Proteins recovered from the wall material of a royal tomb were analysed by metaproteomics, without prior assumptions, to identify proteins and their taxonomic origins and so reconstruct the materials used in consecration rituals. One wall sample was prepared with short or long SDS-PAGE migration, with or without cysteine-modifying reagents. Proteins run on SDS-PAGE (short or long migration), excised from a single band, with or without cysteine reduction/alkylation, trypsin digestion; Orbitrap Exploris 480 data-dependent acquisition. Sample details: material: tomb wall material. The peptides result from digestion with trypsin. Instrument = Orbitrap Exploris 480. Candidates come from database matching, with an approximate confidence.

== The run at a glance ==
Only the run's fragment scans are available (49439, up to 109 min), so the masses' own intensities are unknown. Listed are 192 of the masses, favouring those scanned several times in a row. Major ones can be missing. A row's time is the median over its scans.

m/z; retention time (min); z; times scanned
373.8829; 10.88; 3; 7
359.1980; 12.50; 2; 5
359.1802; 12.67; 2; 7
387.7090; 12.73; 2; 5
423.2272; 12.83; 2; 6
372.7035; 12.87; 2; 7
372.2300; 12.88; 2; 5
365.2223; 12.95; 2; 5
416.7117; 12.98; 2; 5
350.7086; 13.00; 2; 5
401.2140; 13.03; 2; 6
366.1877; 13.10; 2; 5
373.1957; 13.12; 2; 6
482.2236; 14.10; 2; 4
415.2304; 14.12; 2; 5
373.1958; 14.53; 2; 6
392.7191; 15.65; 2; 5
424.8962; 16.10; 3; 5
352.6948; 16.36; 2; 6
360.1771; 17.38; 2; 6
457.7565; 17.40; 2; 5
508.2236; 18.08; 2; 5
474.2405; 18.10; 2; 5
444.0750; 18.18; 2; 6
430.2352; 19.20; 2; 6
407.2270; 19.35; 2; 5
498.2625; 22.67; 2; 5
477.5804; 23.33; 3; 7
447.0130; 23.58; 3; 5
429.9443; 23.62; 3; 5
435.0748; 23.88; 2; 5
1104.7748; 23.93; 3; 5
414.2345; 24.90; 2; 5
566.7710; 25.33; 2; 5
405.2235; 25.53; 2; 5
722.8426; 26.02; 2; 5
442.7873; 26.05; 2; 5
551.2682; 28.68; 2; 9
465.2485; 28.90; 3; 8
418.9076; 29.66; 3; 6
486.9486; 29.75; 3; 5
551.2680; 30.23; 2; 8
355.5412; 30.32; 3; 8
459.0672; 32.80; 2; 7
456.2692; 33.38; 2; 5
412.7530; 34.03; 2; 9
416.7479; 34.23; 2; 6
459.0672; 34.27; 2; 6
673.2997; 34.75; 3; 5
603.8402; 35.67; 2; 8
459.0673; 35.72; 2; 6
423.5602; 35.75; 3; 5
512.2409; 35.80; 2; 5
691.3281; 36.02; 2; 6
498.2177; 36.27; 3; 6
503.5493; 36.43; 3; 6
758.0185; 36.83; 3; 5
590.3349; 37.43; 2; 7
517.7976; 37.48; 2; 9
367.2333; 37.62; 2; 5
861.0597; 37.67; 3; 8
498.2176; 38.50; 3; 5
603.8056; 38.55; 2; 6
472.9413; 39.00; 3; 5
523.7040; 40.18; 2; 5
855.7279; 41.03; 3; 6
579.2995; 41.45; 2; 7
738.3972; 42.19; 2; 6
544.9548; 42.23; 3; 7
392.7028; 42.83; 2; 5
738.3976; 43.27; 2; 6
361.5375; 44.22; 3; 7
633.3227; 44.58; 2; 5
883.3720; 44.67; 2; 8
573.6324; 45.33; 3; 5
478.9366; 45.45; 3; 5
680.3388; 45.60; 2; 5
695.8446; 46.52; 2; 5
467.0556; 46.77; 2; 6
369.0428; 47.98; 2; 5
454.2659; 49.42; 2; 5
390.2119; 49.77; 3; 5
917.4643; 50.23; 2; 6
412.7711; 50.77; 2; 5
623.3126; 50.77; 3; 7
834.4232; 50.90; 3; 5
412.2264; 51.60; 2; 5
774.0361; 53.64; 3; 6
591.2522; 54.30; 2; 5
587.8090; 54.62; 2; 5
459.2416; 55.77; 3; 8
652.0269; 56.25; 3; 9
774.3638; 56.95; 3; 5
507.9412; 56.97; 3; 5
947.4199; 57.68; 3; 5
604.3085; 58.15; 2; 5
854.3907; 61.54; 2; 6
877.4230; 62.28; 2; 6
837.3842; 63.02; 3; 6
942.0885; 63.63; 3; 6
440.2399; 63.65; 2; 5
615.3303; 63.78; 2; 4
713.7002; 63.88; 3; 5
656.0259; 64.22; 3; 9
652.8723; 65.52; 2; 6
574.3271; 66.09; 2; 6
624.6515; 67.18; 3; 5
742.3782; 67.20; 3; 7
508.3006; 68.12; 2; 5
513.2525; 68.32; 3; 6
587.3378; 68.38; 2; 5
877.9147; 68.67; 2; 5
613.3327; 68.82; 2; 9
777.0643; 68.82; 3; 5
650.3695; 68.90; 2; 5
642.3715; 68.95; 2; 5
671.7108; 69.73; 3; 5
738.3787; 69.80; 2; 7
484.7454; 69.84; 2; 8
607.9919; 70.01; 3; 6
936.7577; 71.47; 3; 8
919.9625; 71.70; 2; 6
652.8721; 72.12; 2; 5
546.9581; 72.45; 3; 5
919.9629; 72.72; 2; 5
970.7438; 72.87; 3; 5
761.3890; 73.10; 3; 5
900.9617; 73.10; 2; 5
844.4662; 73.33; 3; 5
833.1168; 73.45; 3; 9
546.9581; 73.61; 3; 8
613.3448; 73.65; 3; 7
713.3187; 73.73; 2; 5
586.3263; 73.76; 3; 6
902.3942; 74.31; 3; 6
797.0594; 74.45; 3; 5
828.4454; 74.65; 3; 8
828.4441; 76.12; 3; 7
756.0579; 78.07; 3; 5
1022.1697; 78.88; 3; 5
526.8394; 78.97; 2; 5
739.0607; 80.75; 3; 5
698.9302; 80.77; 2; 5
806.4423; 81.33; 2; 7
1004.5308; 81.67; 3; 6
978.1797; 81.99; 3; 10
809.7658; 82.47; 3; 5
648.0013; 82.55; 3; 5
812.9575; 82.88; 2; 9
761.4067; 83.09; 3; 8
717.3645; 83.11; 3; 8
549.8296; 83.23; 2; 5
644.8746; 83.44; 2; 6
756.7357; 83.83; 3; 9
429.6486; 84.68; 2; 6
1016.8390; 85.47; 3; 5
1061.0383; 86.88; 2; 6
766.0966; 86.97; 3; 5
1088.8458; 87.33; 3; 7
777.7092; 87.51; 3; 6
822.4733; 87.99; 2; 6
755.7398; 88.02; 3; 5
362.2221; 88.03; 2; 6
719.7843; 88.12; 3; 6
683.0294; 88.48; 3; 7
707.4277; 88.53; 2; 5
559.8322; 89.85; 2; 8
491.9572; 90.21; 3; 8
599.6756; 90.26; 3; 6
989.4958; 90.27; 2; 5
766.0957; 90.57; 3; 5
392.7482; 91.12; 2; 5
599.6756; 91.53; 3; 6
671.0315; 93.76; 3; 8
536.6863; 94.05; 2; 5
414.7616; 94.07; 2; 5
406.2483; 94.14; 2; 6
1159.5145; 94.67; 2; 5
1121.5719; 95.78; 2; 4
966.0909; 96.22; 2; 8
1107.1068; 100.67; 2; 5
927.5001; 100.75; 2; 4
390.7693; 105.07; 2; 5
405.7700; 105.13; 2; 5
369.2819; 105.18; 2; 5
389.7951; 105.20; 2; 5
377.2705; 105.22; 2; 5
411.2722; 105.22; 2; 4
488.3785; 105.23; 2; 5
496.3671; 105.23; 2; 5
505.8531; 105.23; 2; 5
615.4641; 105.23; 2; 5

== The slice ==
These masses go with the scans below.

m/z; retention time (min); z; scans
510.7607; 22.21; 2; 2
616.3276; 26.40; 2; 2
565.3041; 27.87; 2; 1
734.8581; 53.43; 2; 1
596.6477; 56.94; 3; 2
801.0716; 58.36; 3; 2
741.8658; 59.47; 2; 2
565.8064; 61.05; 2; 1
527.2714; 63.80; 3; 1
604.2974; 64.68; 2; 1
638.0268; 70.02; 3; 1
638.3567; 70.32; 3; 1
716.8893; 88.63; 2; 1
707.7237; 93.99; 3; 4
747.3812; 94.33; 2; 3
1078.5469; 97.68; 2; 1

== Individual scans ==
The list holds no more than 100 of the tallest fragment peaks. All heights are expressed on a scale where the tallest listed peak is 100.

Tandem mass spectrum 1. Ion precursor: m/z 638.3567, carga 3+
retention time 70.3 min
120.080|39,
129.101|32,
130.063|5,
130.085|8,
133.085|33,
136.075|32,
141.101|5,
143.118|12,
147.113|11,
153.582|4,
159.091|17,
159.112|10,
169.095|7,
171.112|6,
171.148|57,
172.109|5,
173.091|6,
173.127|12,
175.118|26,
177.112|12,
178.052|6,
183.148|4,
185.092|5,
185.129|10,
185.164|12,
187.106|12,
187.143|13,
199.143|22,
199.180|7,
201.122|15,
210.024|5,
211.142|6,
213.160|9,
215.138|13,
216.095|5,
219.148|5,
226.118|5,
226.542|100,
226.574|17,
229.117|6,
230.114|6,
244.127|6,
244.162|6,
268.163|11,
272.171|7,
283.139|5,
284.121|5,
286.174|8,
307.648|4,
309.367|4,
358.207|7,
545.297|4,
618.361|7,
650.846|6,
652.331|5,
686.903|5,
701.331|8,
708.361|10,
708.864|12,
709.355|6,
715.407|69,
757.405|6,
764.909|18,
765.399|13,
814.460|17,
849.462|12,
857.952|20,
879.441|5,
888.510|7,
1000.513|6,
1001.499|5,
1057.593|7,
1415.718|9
Best hit: VVSVLN(+0.98)GWDKVPGATITR
Posterior probability: 0.98
Peak annotations:
159.091 immonium W
171.148 a(2)
175.118 y(1)
199.143 b(2)
226.118 PGA internal
230.114 GAT internal
268.163 b(3)-H2O
286.174 b(3)
358.207 y(7)^2
618.361 y(6)
650.846 y(12)^2
708.361 y(13)^2
708.864 y(13)^2+i
715.407 y(7)
764.909 y(14)^2
814.460 y(8)
857.952 y(16)^2
1057.593 y(10)
1415.718 y(13)

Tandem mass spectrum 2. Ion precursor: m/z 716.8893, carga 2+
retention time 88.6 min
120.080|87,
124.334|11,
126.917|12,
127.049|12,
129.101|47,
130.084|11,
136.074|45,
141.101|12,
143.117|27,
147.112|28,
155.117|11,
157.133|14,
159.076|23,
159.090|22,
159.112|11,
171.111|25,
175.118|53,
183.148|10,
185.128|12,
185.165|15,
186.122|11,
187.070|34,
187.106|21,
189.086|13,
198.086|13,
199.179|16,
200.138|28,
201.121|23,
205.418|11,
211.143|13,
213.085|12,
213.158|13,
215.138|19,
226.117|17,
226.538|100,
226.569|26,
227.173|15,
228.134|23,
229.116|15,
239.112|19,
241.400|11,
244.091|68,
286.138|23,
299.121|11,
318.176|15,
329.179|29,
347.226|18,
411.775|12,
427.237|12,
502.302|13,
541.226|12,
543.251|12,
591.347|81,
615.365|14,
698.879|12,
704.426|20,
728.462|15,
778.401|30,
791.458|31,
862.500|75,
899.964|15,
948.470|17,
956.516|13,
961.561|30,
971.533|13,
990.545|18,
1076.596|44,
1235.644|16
Best hit: GEGLDVASLPFSLK
Posterior probability: 0.99
Peak annotations:
120.080 immonium F
129.101 y(1)-H2O
130.084 y(1)-NH3
147.112 y(1)
159.076 a(2)
187.070 b(2)
244.091 b(3)
286.138 GLD internal
347.226 y(3)
591.347 y(5)
704.426 y(6)
791.458 y(7)
862.500 y(8)
961.561 y(9)
1076.596 y(10)

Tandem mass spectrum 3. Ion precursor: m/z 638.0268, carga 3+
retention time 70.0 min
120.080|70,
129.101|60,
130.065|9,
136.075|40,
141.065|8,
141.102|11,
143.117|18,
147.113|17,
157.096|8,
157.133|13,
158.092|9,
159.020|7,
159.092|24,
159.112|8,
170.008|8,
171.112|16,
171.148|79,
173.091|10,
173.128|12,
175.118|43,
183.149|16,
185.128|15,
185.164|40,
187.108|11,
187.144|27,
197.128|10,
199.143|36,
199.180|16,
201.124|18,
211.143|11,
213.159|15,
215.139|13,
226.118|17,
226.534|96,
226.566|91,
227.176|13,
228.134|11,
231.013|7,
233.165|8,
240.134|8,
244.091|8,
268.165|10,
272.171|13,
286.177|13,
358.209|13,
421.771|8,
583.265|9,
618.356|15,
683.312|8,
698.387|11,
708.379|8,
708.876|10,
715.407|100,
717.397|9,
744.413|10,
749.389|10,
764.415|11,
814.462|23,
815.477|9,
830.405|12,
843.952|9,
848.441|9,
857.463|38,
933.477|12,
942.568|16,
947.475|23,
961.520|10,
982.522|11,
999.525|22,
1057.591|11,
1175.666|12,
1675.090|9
Against scan 1, the neutral mass is about 0.99 Da lighter. The peaks in common include scan 1's b(2), b(3), y(1), y(6), y(7), y(7)^2 and y(10). Shifted by that mass, divided by the ion's charge: that scan's y(14)^2 to 764.415, y(16)^2 to 857.463.
Best hit: VVSVLNGWDKVPGATITR
Posterior probability: 0.99
Peak annotations:
158.092 y(1)-NH3
159.092 immonium W
171.148 a(2)
175.118 y(1)
199.143 b(2)
226.118 PGA internal
268.165 b(3)-H2O
286.177 b(3)
358.209 y(7)^2
618.356 y(6)
698.387 y(7)-NH3
715.407 y(7)
764.415 y(14)^2
857.463 y(16)^2
942.568 y(9)
1057.591 y(10)

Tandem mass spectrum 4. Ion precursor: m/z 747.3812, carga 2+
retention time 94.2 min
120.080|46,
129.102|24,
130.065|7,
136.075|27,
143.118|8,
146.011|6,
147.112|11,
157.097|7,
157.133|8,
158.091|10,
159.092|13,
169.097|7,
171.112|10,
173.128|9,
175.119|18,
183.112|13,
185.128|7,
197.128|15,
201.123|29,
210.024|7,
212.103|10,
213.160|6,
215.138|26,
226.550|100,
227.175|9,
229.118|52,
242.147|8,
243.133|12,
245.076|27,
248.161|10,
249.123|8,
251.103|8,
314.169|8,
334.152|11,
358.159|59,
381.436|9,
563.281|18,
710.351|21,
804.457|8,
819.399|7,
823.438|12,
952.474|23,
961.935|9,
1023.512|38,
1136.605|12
Best hit: IDEIAEIFWETK
Posterior probability: 0.99
Peak annotations:
120.080 immonium F
129.102 y(1)-H2O
147.112 y(1)
157.133 IA-CO internal
159.092 immonium W
185.128 IA internal
201.123 a(2)
215.138 EI-CO internal
229.118 b(2)
243.133 EI internal
245.076 DE internal
248.161 y(2)
314.169 EIA internal
334.152 FW internal
358.159 b(3)
563.281 y(4)
710.351 y(5)
823.438 y(6)
952.474 y(7)
1023.512 y(8)
1136.605 y(9)

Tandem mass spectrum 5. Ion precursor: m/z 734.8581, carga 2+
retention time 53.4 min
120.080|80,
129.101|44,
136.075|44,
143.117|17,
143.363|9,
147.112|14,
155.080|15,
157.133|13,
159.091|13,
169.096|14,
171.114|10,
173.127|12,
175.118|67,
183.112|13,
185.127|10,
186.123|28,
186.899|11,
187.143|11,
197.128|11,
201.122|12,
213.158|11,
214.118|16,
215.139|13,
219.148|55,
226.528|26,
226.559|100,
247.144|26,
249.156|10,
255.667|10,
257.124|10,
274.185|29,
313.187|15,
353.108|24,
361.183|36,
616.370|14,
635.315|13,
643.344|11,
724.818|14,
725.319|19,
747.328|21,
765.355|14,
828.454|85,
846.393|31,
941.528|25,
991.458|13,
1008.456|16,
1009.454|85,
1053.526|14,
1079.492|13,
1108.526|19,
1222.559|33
Best hit: FVNVYVNDEDVR
Posterior probability: 0.99
Peak annotations:
120.080 immonium F
136.075 immonium Y
175.118 y(1)
186.123 VN-CO internal
214.118 VN internal
219.148 a(2)
247.144 b(2)
274.185 y(2)
313.187 VNV internal
361.183 b(3)
747.328 y(6)
846.393 y(7)
991.458 y(8)-H2O
1009.454 y(8)
1108.526 y(9)
1222.559 y(10)

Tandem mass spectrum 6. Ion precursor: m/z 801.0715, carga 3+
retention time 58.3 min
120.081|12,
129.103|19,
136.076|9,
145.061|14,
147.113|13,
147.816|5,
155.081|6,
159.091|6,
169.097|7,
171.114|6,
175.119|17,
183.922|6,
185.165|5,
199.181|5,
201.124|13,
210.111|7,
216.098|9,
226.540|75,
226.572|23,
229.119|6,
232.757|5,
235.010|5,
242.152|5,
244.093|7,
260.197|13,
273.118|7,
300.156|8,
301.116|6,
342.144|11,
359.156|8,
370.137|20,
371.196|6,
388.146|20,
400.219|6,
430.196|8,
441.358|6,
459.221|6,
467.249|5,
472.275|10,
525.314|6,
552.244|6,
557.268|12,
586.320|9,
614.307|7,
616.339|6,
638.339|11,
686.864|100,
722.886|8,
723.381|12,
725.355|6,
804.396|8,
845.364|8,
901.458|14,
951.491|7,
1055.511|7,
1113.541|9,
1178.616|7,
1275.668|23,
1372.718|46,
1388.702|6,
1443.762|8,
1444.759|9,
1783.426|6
Best hit: SGAGDVTAADIAPPAGVEVHNPDLK
Posterior probability: 0.99
Peak annotations:
129.103 y(1)-H2O
145.061 b(2)
147.113 y(1)
169.097 AP internal
201.124 VT internal
216.098 b(3)
229.119 DI internal
244.093 AGD internal
260.197 y(2)
273.118 b(4)
300.156 ADI internal
301.116 GAGD internal
359.156 TAAD internal
370.137 b(5)-H2O
388.146 b(5)
472.275 y(4)
586.320 y(5)
638.339 y(12)^2
686.864 y(13)^2
723.381 y(6)
845.364 b(10)
951.491 y(8)
1178.616 y(11)
1275.668 y(12)
1372.718 y(13)
1443.762 y(14)
1444.759 y(14)+i

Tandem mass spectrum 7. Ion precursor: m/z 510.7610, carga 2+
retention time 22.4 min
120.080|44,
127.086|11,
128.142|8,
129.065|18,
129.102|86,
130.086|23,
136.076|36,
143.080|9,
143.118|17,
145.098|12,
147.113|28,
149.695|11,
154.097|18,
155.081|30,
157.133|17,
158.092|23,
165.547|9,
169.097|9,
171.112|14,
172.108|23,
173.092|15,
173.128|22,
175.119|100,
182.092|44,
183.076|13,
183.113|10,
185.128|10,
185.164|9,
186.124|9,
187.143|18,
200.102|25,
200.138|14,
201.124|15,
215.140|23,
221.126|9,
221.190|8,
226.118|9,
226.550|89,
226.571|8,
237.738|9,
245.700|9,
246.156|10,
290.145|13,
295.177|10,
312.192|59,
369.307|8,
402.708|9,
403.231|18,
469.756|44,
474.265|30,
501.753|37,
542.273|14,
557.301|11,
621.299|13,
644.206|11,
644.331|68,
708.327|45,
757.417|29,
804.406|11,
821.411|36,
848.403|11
Best hit: QAISM(+15.99)ALDR
Posterior probability: 0.99
Peak annotations:
158.092 y(1)-NH3
172.108 a(2)
175.119 y(1)
182.092 b(2)-H2O
183.076 b(2)-NH3
200.102 b(2)
290.145 y(2)
295.177 b(3)-H2O
403.231 y(3)
474.265 y(4)
501.753 p-H2O^2
557.301 y(5)-CH4SO
621.299 y(5)
644.331 y(6)-CH4SO
708.327 y(6)
757.417 y(7)-CH4SO
821.411 y(7)

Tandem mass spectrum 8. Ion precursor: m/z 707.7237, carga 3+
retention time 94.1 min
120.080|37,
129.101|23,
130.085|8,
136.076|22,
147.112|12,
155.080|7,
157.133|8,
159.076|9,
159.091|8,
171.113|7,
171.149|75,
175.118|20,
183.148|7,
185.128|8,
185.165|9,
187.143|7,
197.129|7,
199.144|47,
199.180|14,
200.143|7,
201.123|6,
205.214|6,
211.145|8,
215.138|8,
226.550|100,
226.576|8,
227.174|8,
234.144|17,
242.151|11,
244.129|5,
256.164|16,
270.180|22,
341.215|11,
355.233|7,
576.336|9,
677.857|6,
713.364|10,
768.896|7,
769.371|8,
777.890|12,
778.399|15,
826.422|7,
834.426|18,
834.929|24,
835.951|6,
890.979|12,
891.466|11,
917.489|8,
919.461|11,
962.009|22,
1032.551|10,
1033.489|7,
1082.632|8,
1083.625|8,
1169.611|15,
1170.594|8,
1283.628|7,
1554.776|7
Best hit: VVAALIEAANHIDDIAGTLSK
Posterior probability: 0.99
Peak annotations:
129.101 y(1)-H2O
130.085 y(1)-NH3
147.112 y(1)
157.133 AL-CO internal
159.076 GT internal
171.113 VA internal
171.149 a(2)
185.128 AL internal
187.143 TL-CO internal
197.129 TL-H2O internal
199.144 b(2)
199.180 LI-CO internal
201.123 LS internal
215.138 TL internal
227.174 LI internal
234.144 y(2)
242.151 VAA internal
256.164 AAL internal
270.180 b(3)
341.215 b(4)
355.233 VAAL internal
576.336 y(6)
677.857 y(13)^2
713.364 y(14)^2
768.896 y(15)-H2O^2
769.371 y(15)-NH3^2
777.890 y(15)^2
834.426 y(16)^2
834.929 y(16)^2+i
890.979 y(17)^2
917.489 y(18)-H2O^2
919.461 y(9)
962.009 y(19)^2
1032.551 y(10)
1169.611 y(11)
1554.776 y(15)

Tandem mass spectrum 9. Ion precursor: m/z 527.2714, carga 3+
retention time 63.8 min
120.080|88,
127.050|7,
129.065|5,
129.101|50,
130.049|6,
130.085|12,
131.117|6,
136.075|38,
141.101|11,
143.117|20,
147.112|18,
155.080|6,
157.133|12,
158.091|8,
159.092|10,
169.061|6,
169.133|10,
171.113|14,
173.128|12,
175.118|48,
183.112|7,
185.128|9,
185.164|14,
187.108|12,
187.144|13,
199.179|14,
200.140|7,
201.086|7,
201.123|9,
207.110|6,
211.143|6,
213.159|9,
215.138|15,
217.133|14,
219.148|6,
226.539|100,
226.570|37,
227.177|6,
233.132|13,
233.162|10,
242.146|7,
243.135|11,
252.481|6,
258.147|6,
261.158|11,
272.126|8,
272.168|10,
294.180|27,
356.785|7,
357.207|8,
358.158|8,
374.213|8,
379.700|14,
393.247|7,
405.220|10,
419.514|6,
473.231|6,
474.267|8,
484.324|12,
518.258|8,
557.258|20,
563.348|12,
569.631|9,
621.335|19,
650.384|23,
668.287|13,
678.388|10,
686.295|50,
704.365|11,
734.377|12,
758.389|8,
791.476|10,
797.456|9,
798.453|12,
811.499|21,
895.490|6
Best hit: KPSEDEPFSGLVFK
Posterior probability: 0.99
Peak annotations:
120.080 immonium F
129.101 y(1)-H2O
130.085 y(1)-NH3
147.112 y(1)
294.180 y(2)
393.247 y(3)
557.258 b(5)
563.348 y(5)
650.384 y(6)
668.287 b(6)-H2O
686.295 b(6)
797.456 y(7)

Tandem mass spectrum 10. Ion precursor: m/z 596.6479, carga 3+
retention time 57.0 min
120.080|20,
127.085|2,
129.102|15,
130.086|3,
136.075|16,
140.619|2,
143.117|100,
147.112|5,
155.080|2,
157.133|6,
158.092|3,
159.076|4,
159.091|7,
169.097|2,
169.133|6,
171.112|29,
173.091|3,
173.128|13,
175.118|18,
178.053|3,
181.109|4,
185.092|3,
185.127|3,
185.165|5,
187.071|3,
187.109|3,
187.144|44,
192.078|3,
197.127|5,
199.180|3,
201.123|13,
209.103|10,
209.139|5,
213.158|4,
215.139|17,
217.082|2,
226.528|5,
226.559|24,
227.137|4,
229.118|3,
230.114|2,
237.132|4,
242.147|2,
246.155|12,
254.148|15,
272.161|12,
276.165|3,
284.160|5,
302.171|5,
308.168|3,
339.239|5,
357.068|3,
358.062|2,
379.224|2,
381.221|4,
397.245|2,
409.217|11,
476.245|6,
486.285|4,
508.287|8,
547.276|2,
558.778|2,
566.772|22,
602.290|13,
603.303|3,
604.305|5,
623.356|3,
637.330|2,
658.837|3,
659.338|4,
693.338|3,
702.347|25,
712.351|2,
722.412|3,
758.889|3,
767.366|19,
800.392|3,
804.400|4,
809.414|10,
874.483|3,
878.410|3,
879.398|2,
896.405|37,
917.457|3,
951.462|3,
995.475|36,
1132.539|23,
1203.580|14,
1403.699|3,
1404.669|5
Best hit: GITISIAHVEYQTEAR
Posterior probability: 0.99
Peak annotations:
136.075 immonium Y
143.117 a(2)
157.133 IA-CO internal
158.092 y(1)-NH3
171.112 b(2)
173.128 IS-CO internal
175.118 y(1)
181.109 AH-CO internal
185.127 IA internal
187.144 IT-CO internal
197.127 IT-H2O internal
201.123 IS internal
209.103 AH internal
209.139 HV-CO internal
215.139 IT internal
229.118 VE internal
230.114 y(4)-NH3^2
237.132 HV internal
246.155 y(2)
254.148 b(3)-H2O
272.161 b(3)
284.160 TIS-H2O internal
302.171 TIS internal
308.168 AHV internal
409.217 SIAH internal
476.245 y(4)
566.772 y(9)^2
602.290 y(10)^2
604.305 y(5)
658.837 y(11)^2
659.338 y(11)^2+i
693.338 y(12)-H2O^2
702.347 y(12)^2
758.889 y(13)^2
767.366 y(6)
809.414 y(14)^2
896.405 y(7)
995.475 y(8)
1132.539 y(9)
1203.580 y(10)
1403.699 y(12)

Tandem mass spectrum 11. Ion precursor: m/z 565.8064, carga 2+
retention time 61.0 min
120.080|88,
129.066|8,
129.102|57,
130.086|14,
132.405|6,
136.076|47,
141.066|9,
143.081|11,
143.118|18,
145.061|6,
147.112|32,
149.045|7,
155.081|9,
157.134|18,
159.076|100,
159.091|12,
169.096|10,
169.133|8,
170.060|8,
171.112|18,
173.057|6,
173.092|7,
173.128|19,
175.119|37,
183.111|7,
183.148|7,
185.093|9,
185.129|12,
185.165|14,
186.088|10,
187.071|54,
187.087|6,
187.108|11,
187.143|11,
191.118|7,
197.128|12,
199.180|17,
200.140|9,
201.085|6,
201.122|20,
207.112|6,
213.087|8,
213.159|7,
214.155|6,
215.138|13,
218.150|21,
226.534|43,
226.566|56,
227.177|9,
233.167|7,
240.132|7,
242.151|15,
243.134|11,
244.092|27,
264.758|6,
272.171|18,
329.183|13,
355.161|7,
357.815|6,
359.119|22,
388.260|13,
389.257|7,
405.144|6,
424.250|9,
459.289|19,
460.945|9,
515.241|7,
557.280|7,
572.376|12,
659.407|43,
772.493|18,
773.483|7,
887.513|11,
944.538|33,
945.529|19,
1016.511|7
Best hit: DAGDLSIAGIAK
Posterior probability: 0.99
Peak annotations:
129.102 y(1)-H2O
130.086 y(1)-NH3
147.112 y(1)
159.076 a(2)
187.071 b(2)
200.140 y(2)-H2O
201.122 y(2)-NH3
218.150 y(2)
242.151 IAG internal
244.092 b(3)
329.183 SIAG internal
359.119 b(4)
459.289 y(5)
572.376 y(6)
659.407 y(7)
772.493 y(8)
887.513 y(9)
944.538 y(10)

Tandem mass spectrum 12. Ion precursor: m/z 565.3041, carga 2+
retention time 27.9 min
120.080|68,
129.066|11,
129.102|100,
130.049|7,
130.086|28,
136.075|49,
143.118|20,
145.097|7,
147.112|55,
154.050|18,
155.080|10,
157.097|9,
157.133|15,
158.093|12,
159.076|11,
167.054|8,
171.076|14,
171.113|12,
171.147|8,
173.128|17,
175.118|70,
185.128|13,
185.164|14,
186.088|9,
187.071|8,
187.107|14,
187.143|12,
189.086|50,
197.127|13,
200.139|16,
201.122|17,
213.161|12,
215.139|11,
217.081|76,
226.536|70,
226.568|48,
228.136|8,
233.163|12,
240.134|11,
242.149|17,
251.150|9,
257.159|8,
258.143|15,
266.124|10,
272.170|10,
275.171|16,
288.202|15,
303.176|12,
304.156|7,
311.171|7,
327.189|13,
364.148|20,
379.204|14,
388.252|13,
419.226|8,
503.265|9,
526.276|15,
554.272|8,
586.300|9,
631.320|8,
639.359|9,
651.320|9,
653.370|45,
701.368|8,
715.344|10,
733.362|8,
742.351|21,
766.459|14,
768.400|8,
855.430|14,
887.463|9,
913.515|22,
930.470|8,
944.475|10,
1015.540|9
Best hit: SEFLHQLQK
Posterior probability: 0.99
Peak annotations:
120.080 immonium F
129.102 y(1)-H2O
130.086 y(1)-NH3
147.112 y(1)
189.086 a(2)
217.081 b(2)
257.159 y(2)-H2O
258.143 y(2)-NH3
275.171 y(2)
327.189 y(5)^2
364.148 b(3)
388.252 y(3)
526.276 FLHQ internal
653.370 y(5)
742.351 b(6)
766.459 y(6)
855.430 b(7)
913.515 y(7)

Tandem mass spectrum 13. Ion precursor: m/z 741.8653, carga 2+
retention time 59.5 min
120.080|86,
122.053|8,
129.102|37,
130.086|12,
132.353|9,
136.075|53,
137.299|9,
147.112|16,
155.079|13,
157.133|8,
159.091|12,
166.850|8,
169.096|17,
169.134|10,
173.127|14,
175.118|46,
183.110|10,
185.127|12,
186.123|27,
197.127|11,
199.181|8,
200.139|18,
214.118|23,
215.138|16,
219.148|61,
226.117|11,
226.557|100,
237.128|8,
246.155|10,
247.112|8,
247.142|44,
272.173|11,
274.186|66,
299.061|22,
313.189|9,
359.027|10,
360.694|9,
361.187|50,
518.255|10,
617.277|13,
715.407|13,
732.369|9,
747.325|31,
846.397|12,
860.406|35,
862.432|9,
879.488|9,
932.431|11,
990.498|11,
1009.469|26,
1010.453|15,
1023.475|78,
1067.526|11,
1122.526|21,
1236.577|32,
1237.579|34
Best hit: unknown

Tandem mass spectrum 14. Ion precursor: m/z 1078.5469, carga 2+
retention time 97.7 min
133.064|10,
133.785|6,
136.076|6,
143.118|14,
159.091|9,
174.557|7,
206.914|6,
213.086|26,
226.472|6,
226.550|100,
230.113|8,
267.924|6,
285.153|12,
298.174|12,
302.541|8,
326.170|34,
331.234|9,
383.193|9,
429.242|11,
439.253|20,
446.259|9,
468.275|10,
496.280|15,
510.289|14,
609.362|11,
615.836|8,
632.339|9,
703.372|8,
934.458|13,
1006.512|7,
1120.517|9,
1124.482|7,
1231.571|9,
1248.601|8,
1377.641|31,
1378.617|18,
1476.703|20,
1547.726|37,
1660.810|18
Best hit: GIPDIIAVEQDASGSAWDLAK
Posterior probability: 0.99
Peak annotations:
143.118 a(2)
159.091 immonium W
213.086 PD internal
326.170 IPD internal
331.234 y(3)
383.193 b(4)
429.242 y(4)-NH3
439.253 IPDI internal
446.259 y(4)
496.280 b(5)
510.289 PDIIA internal
609.362 b(6)
632.339 y(5)
703.372 y(6)
934.458 y(9)
1120.517 y(11)
1231.571 y(12)-NH3
1248.601 y(12)
1377.641 y(13)
1476.703 y(14)
1547.726 y(15)
1660.810 y(16)

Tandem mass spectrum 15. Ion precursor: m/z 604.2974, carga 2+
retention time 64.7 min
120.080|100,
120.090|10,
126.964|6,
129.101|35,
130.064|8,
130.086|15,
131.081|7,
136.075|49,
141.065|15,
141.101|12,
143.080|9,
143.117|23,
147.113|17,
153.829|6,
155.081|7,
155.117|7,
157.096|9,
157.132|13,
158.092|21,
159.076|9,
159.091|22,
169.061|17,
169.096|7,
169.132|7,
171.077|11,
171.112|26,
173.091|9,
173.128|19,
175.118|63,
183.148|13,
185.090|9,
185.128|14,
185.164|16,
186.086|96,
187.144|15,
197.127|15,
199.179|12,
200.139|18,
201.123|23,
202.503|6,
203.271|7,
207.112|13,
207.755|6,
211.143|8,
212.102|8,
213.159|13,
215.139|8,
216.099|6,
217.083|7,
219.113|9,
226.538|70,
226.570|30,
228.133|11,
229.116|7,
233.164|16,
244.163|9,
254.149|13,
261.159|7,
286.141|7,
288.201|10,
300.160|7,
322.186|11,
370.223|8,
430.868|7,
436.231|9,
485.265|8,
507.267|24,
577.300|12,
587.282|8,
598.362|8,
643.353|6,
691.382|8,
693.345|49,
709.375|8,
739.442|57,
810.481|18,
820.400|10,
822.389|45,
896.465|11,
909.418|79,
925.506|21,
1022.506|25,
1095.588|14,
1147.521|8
Best hit: ANLSEWANFR
Posterior probability: 0.99
Peak annotations:
120.080 immonium F
158.092 a(2)
159.091 immonium W
169.061 b(2)-NH3
175.118 y(1)
186.086 b(2)
322.186 y(2)
436.231 y(3)
507.267 y(4)
693.345 y(5)
822.389 y(6)
909.418 y(7)
1022.506 y(8)

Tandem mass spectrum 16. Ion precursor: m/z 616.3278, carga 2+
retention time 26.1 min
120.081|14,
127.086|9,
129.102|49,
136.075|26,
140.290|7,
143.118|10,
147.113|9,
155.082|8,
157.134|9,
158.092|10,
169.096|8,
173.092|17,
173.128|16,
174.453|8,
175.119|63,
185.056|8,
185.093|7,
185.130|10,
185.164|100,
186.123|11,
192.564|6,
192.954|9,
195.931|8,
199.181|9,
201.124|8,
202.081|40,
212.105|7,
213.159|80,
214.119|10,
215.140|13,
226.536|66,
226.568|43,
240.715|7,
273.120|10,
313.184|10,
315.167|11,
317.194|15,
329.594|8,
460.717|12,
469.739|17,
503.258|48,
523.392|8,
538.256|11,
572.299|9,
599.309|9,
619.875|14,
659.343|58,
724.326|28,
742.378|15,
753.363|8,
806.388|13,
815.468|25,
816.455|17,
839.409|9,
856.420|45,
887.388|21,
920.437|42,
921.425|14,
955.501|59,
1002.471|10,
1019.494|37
Best hit: IVVNM(+15.99)GVGEAAR
Posterior probability: 0.99
Peak annotations:
158.092 y(1)-NH3
175.119 y(1)
185.164 a(2)
213.159 b(2)
214.119 GVG internal
317.194 y(3)
460.717 y(9)^2
503.258 y(5)
659.343 y(7)
806.388 y(8)
955.501 y(10)-CH4SO
1002.471 y(10)-NH3
1019.494 y(10)

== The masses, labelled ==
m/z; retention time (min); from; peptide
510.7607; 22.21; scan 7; QAISM(+15.99)ALDR
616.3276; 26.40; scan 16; IVVNM(+15.99)GVGEAAR
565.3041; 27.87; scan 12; SEFLHQLQK
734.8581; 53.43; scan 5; FVNVYVNDEDVR
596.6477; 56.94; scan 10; GITISIAHVEYQTEAR
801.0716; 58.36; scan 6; SGAGDVTAADIAPPAGVEVHNPDLK
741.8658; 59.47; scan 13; unknown
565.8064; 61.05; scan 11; DAGDLSIAGIAK
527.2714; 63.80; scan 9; KPSEDEPFSGLVFK
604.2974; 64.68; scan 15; ANLSEWANFR
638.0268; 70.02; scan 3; VVSVLNGWDKVPGATITR
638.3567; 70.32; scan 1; VVSVLN(+0.98)GWDKVPGATITR
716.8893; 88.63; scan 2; GEGLDVASLPFSLK
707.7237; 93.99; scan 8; VVAALIEAANHIDDIAGTLSK
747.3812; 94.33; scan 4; IDEIAEIFWETK
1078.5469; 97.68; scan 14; GIPDIIAVEQDASGSAWDLAK